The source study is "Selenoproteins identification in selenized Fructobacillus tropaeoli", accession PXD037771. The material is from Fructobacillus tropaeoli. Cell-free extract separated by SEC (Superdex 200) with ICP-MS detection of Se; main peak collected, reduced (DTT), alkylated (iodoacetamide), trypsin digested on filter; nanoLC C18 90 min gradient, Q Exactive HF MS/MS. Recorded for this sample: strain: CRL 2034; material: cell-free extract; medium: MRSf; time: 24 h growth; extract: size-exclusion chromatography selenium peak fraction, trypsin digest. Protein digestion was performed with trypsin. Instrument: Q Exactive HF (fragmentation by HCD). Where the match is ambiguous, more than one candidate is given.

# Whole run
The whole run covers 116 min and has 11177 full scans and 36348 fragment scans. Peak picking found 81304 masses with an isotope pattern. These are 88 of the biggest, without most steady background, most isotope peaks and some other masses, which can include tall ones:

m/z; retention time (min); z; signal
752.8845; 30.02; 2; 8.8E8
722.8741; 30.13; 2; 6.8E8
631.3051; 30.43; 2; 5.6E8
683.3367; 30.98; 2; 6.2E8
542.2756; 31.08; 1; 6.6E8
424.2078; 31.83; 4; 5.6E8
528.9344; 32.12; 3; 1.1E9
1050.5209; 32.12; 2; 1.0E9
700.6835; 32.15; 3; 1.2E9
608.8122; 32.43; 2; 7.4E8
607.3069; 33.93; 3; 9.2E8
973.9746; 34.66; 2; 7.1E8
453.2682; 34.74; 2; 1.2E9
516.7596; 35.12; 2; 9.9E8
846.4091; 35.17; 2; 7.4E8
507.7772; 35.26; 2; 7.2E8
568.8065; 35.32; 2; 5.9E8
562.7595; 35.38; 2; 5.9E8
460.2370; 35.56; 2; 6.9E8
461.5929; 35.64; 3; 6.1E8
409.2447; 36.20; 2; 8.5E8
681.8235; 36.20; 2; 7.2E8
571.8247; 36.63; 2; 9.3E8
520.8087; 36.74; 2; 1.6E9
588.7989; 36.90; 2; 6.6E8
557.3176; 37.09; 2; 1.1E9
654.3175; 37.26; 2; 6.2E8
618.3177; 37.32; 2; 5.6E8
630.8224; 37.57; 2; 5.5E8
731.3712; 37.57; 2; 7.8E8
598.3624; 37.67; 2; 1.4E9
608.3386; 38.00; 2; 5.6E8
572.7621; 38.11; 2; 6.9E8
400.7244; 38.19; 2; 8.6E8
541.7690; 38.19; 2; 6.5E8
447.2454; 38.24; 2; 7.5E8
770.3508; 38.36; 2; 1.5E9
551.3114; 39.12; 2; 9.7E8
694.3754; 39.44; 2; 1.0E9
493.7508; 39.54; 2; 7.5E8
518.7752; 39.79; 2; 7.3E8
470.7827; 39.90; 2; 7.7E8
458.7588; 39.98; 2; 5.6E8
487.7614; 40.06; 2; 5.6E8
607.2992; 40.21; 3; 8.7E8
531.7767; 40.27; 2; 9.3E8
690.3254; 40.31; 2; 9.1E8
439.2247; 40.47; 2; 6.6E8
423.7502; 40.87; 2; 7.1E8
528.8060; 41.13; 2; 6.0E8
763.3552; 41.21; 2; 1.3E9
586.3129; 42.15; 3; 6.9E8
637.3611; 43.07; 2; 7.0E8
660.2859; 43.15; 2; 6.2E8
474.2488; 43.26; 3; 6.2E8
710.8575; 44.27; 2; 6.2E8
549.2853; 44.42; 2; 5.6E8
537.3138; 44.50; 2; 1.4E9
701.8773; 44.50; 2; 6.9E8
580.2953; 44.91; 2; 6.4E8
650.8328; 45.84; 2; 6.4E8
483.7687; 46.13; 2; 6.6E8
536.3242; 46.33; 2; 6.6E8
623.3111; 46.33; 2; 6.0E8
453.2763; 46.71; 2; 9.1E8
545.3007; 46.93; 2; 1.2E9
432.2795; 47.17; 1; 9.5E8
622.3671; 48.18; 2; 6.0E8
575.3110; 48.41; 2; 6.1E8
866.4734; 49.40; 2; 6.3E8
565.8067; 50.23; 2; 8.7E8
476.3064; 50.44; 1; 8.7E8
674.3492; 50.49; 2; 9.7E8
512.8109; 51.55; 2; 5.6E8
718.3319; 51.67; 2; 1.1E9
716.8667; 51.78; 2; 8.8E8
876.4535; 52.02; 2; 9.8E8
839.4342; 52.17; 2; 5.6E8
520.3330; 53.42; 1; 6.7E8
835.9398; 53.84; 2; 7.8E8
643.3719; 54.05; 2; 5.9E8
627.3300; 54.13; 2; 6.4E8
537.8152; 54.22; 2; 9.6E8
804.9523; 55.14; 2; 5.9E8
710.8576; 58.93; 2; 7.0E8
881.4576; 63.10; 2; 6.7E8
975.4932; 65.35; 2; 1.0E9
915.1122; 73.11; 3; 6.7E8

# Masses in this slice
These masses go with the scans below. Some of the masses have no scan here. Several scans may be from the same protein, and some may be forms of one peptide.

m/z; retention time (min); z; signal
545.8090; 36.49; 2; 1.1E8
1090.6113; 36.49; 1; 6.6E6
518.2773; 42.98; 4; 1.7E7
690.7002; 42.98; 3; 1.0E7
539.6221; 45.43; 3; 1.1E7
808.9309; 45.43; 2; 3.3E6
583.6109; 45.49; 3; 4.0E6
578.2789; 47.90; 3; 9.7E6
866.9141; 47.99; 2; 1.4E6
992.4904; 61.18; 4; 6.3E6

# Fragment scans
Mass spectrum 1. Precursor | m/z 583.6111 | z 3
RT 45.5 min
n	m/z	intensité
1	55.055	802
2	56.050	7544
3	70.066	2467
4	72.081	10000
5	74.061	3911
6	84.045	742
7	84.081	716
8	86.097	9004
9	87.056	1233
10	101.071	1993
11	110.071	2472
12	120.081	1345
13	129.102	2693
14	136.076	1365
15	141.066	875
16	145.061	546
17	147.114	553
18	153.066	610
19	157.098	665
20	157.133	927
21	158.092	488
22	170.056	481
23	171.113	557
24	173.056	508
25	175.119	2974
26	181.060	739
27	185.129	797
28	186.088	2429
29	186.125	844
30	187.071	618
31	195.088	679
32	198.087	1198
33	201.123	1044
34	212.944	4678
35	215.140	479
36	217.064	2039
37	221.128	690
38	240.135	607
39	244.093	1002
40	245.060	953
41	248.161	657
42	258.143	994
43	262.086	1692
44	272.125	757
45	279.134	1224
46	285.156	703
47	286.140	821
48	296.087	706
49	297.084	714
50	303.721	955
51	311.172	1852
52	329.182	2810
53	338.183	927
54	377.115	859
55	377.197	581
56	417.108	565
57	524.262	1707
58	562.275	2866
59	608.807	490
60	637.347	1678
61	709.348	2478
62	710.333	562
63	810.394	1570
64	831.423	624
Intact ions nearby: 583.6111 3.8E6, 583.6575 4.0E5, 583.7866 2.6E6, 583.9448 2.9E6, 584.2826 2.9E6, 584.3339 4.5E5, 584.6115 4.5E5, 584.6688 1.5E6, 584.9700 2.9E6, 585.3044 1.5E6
Match: M[Oxidation]NDGVANVTGHIWYR
Estimated confidence: almost certain, 99%
Also possible: none
Protein: ATPase component (PstB) (FTRO_0013610, A0A3F3GZ30)
Marked peaks:
- y1, 175.12
- y2, 338.18
- y3, 524.26
- y4, 637.35
- y6, 831.42
- b2, 262.09
- b3, 377.12
- y1-17, 158.09
- b2-64, 198.09
- b2-17, 245.06
- b4-17, 417.11
- precursor-64^3, 562.28
- internal-VTG-18, 240.14
- internal-VTG, 258.14
- internal-DGV, 272.13
- internal-VAN, 285.16
- Imm-V, 72.08
- Imm-T, 74.06
- Imm-L/I, 86.10
- Imm-N, 87.06
- Imm-H, 110.07
- Imm-Y, 136.08

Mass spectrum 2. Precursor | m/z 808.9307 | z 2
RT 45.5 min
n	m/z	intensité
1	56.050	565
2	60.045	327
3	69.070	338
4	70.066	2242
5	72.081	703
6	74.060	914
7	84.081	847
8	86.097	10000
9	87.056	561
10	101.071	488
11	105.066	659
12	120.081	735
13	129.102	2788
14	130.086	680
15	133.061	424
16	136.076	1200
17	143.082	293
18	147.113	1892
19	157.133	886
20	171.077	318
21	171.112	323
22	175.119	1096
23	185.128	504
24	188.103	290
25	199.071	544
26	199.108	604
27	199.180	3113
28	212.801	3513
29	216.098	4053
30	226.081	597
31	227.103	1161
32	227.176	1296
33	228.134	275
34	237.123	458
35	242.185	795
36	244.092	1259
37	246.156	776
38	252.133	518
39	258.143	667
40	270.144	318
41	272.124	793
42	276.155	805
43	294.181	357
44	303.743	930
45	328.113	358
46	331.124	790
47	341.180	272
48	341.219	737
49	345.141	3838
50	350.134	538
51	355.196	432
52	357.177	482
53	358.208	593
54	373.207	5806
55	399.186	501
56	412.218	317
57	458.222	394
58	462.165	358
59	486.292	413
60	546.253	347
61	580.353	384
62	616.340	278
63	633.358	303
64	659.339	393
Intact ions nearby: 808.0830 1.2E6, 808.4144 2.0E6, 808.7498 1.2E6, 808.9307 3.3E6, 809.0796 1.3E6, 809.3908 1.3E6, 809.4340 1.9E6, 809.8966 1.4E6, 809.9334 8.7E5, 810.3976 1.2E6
Match: SQELKPVSDFIPEK
Estimated confidence: almost certain, 99%
Also possible: none
Protein: ATPase component (PstB) (FTRO_0013610, A0A3F3GZ30)
Marked peaks:
- y1, 147.11
- y2, 276.16
- y3, 373.21
- y4, 486.29
- y5, 633.36
- b2, 216.10
- b3, 345.14
- b4, 458.22
- y1-18, 129.10
- y1-17, 130.09
- y2-18, 258.14
- y3-18, 355.20
- y5-17, 616.34
- b2-17, 199.07
- b3-17, 328.11
- a1, 60.05
- a2, 188.10
- internal-PE-28, 199.11
- internal-PE, 227.10
- internal-LK, 242.19
- internal-SDF, 350.13
- internal-PVSD, 399.19
- internal-PVSDF, 546.25
- internal-PVSDFI, 659.34
- Imm-P, 70.07
- Imm-V, 72.08
- Imm-K-17, 84.08
- Imm-L/I, 86.10
- Imm-Q, 101.07
- Imm-F, 120.08

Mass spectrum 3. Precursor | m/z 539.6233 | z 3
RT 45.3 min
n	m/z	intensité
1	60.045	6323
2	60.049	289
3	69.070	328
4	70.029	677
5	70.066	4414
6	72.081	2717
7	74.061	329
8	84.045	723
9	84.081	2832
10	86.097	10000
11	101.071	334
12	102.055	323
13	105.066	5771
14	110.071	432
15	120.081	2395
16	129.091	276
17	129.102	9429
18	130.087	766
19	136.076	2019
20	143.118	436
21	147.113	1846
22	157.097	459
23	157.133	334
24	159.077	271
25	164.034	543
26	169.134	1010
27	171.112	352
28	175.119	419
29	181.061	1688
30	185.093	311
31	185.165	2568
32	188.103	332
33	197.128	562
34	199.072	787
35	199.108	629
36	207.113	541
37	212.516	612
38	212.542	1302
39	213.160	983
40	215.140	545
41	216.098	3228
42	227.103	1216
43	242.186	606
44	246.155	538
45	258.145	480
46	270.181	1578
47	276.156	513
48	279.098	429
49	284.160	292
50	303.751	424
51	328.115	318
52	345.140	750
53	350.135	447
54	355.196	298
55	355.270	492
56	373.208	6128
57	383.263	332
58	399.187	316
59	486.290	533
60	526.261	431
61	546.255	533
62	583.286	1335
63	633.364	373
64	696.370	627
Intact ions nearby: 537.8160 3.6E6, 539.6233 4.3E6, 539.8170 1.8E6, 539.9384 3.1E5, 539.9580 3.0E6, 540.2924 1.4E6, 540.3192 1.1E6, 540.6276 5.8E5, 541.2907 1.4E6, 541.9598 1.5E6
Same neutral mass as scan 2, at another charge and at about the same time. Shared peaks include scan 2's b2, b3, y1, y2, y3, y4 and y5.
Match: SQELKPVSDFIPEK
Estimated confidence: almost certain, 99%
Also possible: none
Protein: ATPase component (PstB) (FTRO_0013610, A0A3F3GZ30)
Marked peaks:
- y1, 147.11
- y1^2, 74.06
- y2, 276.16
- y3, 373.21
- y4, 486.29
- y5, 633.36
- b2, 216.10
- b3, 345.14
- y1-18, 129.10
- y1-17, 130.09
- y2-18, 258.15
- y3-18, 355.20
- b2-17, 199.07
- b3-17, 328.12
- a1, 60.05
- a2, 188.10
- internal-PV-28, 169.13
- internal-PV, 197.13
- internal-PE-28, 199.11
- internal-PE, 227.10
- internal-LK, 242.19
- internal-PVS, 284.16
- internal-SDF, 350.14
- internal-PVSD, 399.19
- internal-PVSDF, 546.26
- Imm-P, 70.07
- Imm-V, 72.08
- Imm-E-18, 84.05
- Imm-K-17, 84.08
- Imm-L/I, 86.10
- Imm-Q, 101.07
- Imm-E, 102.06
- Imm-F, 120.08

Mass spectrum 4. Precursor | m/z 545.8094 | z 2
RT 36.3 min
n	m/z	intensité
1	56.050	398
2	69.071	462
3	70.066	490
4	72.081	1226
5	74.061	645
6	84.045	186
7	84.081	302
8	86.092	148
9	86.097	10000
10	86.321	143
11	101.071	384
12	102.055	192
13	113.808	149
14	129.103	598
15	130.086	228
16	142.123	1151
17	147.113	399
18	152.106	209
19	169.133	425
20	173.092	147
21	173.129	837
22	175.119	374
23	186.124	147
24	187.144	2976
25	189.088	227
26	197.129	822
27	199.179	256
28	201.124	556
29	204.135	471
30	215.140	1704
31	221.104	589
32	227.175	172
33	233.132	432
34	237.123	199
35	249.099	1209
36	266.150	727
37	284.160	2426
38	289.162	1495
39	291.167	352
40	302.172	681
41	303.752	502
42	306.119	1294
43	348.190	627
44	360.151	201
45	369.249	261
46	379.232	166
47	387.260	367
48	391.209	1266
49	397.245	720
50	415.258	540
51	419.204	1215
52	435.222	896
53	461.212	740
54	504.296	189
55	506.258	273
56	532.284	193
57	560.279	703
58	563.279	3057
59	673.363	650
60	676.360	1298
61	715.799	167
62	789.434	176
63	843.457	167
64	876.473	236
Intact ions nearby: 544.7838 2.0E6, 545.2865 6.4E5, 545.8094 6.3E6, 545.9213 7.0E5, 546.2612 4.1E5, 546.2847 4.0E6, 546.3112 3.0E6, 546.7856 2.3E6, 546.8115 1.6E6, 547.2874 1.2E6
Match: ITSLIGASGSGK
Estimated confidence: almost certain, 99%
Also possible: none
Protein: ATPase component (PstB) (FTRO_0013610, A0A3F3GZ30)
Marked peaks:
- y1, 147.11
- y2, 204.14
- y3, 291.17
- y4, 348.19
- y5, 435.22
- y6, 506.26
- y7, 563.28
- y8, 676.36
- y10, 876.47
- b2, 215.14
- b3, 302.17
- b4, 415.26
- y1-18, 129.10
- y1-17, 130.09
- y2-18, 186.12
- b2-18, 197.13
- b3-18, 284.16
- b4-18, 397.25
- a2, 187.14
- a4, 387.26
- internal-SL-28, 173.13
- internal-TS, 189.09
- internal-LI-28, 199.18
- internal-SL, 201.12
- internal-LI, 227.18
- Imm-T, 74.06
- Imm-K-17, 84.08
- Imm-L/I, 86.10

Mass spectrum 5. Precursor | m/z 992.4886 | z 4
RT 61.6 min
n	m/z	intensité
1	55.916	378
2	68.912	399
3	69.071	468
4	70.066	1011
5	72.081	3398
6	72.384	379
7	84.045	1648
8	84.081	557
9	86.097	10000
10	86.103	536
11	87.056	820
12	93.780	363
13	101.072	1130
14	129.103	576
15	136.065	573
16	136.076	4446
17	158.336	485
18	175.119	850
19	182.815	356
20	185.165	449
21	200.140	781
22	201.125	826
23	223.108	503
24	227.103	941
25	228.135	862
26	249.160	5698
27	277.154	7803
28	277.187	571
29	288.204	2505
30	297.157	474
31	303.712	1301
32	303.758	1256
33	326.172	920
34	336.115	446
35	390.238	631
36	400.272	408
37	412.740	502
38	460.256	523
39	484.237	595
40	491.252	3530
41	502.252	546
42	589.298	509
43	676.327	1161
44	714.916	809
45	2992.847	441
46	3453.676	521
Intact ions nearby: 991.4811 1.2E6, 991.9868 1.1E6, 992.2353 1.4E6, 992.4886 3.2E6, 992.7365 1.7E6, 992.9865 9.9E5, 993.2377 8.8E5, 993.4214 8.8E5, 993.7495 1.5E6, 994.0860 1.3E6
Match: YIIPMEDDKHEIALSTENLQVSYGDNLSLSEGDLR via the M+2 peak
Estimated confidence: about even, 55%
Also possible: none
Protein: ATPase component (PstB) (FTRO_0013610, A0A3F3GZ30), if the peptide is right
Marked peaks:
- y1, 175.12
- y2, 288.20
- y4, 460.26
- y5, 589.30
- y6, 676.33
- b2, 277.15
- b3, 390.24
- a2, 249.16
- internal-NL-28, 200.14
- internal-LS, 201.13
- internal-NL, 228.14
- Imm-P, 70.07
- Imm-V, 72.08
- Imm-E-18, 84.05
- Imm-K-17, 84.08
- Imm-L/I, 86.10
- Imm-N, 87.06
- Imm-Q, 101.07
- Imm-Y, 136.08

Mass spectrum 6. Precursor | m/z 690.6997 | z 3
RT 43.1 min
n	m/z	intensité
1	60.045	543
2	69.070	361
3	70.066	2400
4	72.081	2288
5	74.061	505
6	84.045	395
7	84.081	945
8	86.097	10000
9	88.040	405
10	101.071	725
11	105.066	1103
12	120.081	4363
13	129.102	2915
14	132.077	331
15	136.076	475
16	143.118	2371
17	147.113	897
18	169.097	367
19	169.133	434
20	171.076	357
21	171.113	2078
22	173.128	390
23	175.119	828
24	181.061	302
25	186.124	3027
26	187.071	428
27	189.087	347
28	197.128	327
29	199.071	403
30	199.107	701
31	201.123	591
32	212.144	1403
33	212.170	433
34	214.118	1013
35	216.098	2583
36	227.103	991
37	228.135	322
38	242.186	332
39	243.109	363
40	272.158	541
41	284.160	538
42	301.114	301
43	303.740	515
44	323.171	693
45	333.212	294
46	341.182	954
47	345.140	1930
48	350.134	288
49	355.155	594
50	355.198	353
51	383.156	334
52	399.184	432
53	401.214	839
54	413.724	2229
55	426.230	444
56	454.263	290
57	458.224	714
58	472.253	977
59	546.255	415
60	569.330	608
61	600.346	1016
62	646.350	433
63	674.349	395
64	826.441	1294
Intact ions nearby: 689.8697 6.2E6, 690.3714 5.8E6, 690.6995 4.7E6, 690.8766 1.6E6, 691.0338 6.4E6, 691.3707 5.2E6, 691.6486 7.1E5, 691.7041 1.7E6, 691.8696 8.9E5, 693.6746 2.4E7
Against scan 3, the neutral mass is about 453.23 Da heavier. The peaks in common include that scan's b2 and b3. Moved by the same mass: scan 3's y1 to 600.35 (y5 here), y3 to 826.44 (y7 here).
Match: SQELKPVSDFIPEKAPER
Estimated confidence: highly likely, 90%
Also possible: none
Protein: ATPase component (PstB) (FTRO_0013610, A0A3F3GZ30)
Marked peaks:
- y1, 175.12
- y3, 401.21
- y4, 472.25
- y5, 600.35
- y7, 826.44
- y7^2, 413.72
- b2, 216.10
- b3, 345.14
- b4, 458.22
- b2-17, 199.07
- b8-18^2, 426.23
- a1, 60.05
- internal-AP, 169.10
- internal-PV-28, 169.13
- internal-PV, 197.13
- internal-PE-28, 199.11
- internal-PE, 227.10
- internal-LK, 242.19
- internal-PVS, 284.16
- internal-SDF, 350.13
- internal-PEK, 355.20
- internal-PVSD, 399.18
- internal-PVSDF, 546.26
- Imm-P, 70.07
- Imm-V, 72.08
- Imm-E-18, 84.05
- Imm-K-17, 84.08
- Imm-L/I, 86.10
- Imm-D, 88.04
- Imm-Q, 101.07
- Imm-F, 120.08

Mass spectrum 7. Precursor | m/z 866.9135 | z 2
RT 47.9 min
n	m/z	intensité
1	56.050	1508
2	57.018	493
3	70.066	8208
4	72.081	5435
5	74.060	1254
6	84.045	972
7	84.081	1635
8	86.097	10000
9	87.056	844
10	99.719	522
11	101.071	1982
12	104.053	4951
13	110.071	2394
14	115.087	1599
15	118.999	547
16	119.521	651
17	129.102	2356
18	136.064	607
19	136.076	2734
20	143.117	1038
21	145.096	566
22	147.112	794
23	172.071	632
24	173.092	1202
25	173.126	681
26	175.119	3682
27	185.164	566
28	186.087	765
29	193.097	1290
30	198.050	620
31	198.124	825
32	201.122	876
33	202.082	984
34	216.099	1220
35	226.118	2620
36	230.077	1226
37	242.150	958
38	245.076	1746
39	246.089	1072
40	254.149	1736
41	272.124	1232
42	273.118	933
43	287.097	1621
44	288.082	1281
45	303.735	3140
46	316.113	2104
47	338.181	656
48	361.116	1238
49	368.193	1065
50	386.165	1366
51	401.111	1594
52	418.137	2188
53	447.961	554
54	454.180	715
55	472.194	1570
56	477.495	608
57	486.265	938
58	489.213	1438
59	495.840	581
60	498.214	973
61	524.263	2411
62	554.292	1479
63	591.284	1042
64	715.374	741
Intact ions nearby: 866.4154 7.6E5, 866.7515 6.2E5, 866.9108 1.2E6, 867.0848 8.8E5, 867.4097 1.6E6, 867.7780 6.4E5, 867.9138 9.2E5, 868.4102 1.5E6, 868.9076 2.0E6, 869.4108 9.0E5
Compared with scan 1, this peptide measures about 16.00 Da lighter. Shared peaks include scan 1's y1, y2 and y3. Shifted by that mass: that scan's b2 to 246.09, b3 to 361.12.
Match: MNDGVANVTGHIWYR
Estimated confidence: highly likely, 90%
Also possible: none
Protein: ATPase component (PstB) (FTRO_0013610, A0A3F3GZ30)
Marked peaks:
- y1, 175.12
- y2, 338.18
- y3, 524.26
- b2, 246.09
- b3, 361.12
- b4, 418.14
- b4-17, 401.11
- internal-DGV, 272.12
- internal-NDG, 287.10
- internal-NDGV, 386.17
- Imm-V, 72.08
- Imm-T, 74.06
- Imm-L/I, 86.10
- Imm-N, 87.06
- Imm-M, 104.05
- Imm-H, 110.07
- Imm-Y, 136.08

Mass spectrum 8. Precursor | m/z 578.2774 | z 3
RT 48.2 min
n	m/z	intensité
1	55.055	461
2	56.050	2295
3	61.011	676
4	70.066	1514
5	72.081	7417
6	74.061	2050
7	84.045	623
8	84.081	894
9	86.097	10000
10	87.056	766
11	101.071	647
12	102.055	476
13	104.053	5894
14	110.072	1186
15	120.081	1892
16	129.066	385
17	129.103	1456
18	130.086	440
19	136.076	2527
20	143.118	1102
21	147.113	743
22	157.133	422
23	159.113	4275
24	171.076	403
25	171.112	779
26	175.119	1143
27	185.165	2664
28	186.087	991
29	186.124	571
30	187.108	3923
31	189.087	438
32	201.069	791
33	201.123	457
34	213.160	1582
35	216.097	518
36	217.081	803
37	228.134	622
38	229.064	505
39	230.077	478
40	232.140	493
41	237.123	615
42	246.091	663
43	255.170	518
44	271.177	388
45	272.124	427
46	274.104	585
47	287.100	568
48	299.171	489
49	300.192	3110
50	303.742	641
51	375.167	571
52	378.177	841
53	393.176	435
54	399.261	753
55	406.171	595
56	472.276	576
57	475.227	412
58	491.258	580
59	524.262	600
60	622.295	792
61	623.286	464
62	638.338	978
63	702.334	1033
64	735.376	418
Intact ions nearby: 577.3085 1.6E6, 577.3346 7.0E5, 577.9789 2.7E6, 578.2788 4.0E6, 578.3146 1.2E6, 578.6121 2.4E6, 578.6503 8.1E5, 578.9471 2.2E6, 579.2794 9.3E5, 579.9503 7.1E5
Same neutral mass as scan 7, in a different charge state and at about the same time. The peaks in common include that scan's b2, y1 and y3.
Match: MNDGVANVTGHIWYR
Estimated confidence: about even, 60%
Also possible: none
Protein: ATPase component (PstB) (FTRO_0013610, A0A3F3GZ30), if the peptide is right
Marked peaks:
- y1, 175.12
- y3, 524.26
- b2, 246.09
- y13-18^2, 735.38
- b2-17, 229.06
- internal-GVA, 228.13
- internal-DGV, 272.12
- internal-NDG, 287.10
- Imm-V, 72.08
- Imm-T, 74.06
- Imm-L/I, 86.10
- Imm-N, 87.06
- Imm-M, 104.05
- Imm-H, 110.07
- Imm-Y, 136.08

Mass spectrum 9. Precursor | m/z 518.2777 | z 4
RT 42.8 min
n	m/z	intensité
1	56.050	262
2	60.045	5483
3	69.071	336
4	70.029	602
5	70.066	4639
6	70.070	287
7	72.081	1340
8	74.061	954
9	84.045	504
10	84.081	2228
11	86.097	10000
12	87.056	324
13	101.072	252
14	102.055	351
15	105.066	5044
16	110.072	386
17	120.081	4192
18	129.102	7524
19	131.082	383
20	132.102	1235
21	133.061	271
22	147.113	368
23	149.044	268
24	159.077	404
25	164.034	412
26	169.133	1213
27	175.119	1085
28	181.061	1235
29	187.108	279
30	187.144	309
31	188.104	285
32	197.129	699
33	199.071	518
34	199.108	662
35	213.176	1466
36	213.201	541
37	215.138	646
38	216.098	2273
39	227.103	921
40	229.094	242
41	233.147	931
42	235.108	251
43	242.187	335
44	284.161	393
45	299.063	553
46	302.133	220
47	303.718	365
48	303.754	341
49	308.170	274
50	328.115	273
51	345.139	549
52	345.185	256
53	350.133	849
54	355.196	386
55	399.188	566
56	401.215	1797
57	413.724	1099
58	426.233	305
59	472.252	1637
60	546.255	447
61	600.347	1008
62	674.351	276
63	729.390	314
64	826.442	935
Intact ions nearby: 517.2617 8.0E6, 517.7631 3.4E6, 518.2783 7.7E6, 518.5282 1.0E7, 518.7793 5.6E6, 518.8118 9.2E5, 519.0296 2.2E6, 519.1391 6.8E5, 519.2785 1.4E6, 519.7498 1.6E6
The same neutral mass as scan 6, at another charge and at about the same time. Recurring here: scan 6's b2, b3, y1, y3, y4, y5, y7 and y7^2.
Match: SQELKPVSDFIPEKAPER
Estimated confidence: highly likely, 90%
Also possible: none
Protein: ATPase component (PstB) (FTRO_0013610, A0A3F3GZ30)
Marked peaks:
- y1, 175.12
- y3, 401.22
- y4, 472.25
- y5, 600.35
- y6, 729.39
- y7, 826.44
- y7^2, 413.72
- b2, 216.10
- b3, 345.14
- b2-17, 199.07
- b3-17, 328.12
- b8-18^2, 426.23
- a1, 60.05
- a2, 188.10
- internal-PV-28, 169.13
- internal-VS, 187.11
- internal-PV, 197.13
- internal-PE-28, 199.11
- internal-PE, 227.10
- internal-LK, 242.19
- internal-PVS, 284.16
- internal-VSD, 302.13
- internal-SDF, 350.13
- internal-PEK, 355.20
- internal-PVSD, 399.19
- internal-PVSDF, 546.26
- Imm-P, 70.07
- Imm-V, 72.08
- Imm-E-18, 84.05
- Imm-K-17, 84.08
- Imm-L/I, 86.10
- Imm-Q, 101.07
- Imm-E, 102.06
- Imm-F, 120.08

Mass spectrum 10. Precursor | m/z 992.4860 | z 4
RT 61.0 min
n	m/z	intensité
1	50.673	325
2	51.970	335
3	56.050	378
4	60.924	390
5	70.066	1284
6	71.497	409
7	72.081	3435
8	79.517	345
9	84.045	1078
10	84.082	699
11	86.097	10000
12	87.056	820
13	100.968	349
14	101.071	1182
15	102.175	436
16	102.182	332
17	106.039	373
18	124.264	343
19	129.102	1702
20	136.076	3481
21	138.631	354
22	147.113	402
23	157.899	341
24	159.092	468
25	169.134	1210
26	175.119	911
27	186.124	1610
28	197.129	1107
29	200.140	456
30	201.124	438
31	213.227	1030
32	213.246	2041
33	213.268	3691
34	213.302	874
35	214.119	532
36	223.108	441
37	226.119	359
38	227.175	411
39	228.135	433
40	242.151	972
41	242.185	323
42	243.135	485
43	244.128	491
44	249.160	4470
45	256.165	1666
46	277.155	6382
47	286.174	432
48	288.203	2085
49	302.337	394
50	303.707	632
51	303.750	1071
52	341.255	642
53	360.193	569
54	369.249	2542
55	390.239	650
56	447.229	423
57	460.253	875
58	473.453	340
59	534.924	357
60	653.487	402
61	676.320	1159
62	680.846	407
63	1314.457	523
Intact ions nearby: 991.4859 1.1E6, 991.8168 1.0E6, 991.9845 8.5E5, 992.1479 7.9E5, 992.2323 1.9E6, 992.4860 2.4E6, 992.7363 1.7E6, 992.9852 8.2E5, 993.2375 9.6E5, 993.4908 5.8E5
Match: YIIPMEDDKHEIALSTENLQVSYGDNLSLSEGDLR via the M+2 peak
Estimated confidence: about even, 55%
Also possible: none
Protein: ATPase component (PstB) (FTRO_0013610, A0A3F3GZ30), if the peptide is right
Marked peaks:
- y1, 175.12
- y2, 288.20
- y4, 460.25
- b2, 277.16
- b3, 390.24
- a2, 249.16
- internal-NL-28, 200.14
- internal-LS, 201.12
- internal-II, 227.18
- internal-NL, 228.14
- internal-LQ, 242.15
- internal-EI, 243.14
- internal-DK, 244.13
- Imm-P, 70.07
- Imm-V, 72.08
- Imm-E-18, 84.05
- Imm-K-17, 84.08
- Imm-L/I, 86.10
- Imm-N, 87.06
- Imm-Q, 101.07
- Imm-Y, 136.08

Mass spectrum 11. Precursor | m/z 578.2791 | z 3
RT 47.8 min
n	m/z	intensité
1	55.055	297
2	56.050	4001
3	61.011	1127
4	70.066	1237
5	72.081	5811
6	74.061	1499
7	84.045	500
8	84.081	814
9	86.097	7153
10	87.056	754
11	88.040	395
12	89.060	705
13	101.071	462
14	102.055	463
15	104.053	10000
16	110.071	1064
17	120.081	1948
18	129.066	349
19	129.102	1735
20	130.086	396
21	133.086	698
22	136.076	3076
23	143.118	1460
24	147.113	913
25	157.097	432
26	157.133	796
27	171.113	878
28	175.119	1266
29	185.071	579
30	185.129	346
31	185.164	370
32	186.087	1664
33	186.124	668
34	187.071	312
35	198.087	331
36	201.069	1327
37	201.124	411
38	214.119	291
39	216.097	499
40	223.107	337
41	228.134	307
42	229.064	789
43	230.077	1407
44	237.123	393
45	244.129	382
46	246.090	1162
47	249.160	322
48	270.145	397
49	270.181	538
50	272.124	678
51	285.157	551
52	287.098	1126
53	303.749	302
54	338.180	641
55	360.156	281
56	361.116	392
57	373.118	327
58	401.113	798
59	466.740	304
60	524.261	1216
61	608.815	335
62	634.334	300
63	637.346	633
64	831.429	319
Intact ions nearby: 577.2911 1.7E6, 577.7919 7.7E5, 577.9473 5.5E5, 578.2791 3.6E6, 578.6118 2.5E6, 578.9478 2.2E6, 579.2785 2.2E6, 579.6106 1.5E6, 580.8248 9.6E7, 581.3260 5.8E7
The same neutral mass as scan 7, in a different charge state and at about the same time. Shared peaks include scan 7's b2, b3, y1, y2 and y3.
Match: MNDGVANVTGHIWYR
Estimated confidence: almost certain, 99%
Also possible: none
Protein: ATPase component (PstB) (FTRO_0013610, A0A3F3GZ30)
Marked peaks:
- y1, 175.12
- y2, 338.18
- y3, 524.26
- y4, 637.35
- y6, 831.43
- y7^2, 466.74
- y10^2, 608.82
- b2, 246.09
- b3, 361.12
- b2-17, 229.06
- b4-17, 401.11
- internal-GV-28, 129.10
- internal-VA-28, 143.12
- internal-GV, 157.10
- internal-VA, 171.11
- internal-AN, 186.09
- internal-NV-28, 186.12
- internal-VT, 201.12
- internal-NV, 214.12
- internal-GVA, 228.13
- internal-ND, 230.08
- internal-DGV, 272.12
- internal-VAN, 285.16
- internal-NDG, 287.10
- Imm-V, 72.08
- Imm-T, 74.06
- Imm-L/I, 86.10
- Imm-N, 87.06
- Imm-D, 88.04
- Imm-M, 104.05
- Imm-H, 110.07
- Imm-Y, 136.08

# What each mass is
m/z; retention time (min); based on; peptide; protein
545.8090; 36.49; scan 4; ITSLIGASGSGK; ATPase component (PstB) (A0A3F3GZ30)
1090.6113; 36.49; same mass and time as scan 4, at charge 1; ITSLIGASGSGK; ATPase component (PstB) (A0A3F3GZ30)
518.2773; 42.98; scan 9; SQELKPVSDFIPEKAPER; ATPase component (PstB) (A0A3F3GZ30)
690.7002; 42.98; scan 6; SQELKPVSDFIPEKAPER; ATPase component (PstB) (A0A3F3GZ30)
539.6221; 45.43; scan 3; SQELKPVSDFIPEK; ATPase component (PstB) (A0A3F3GZ30)
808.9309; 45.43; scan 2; SQELKPVSDFIPEK; ATPase component (PstB) (A0A3F3GZ30)
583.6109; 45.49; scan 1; M[Oxidation]NDGVANVTGHIWYR; ATPase component (PstB) (A0A3F3GZ30)
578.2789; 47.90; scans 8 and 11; MNDGVANVTGHIWYR; ATPase component (PstB) (A0A3F3GZ30)
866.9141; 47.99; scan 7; MNDGVANVTGHIWYR; ATPase component (PstB) (A0A3F3GZ30)
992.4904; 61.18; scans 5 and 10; YIIPMEDDKHEIALSTENLQVSYGDNLSLSEGDLR via the M+2 peak (uncertain); ATPase component (PstB) (A0A3F3GZ30), if the peptide is right

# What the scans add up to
- Scans 1, 2, 3, 4, 6, 7, 9 and 11: 4 peptides of ATPase component (PstB) (FTRO_0013610, A0A3F3GZ30). These scans cover residues 5-22, 63-74 and 84-98 of its 280 residues. Scans 5, 8 and 10 may belong here too.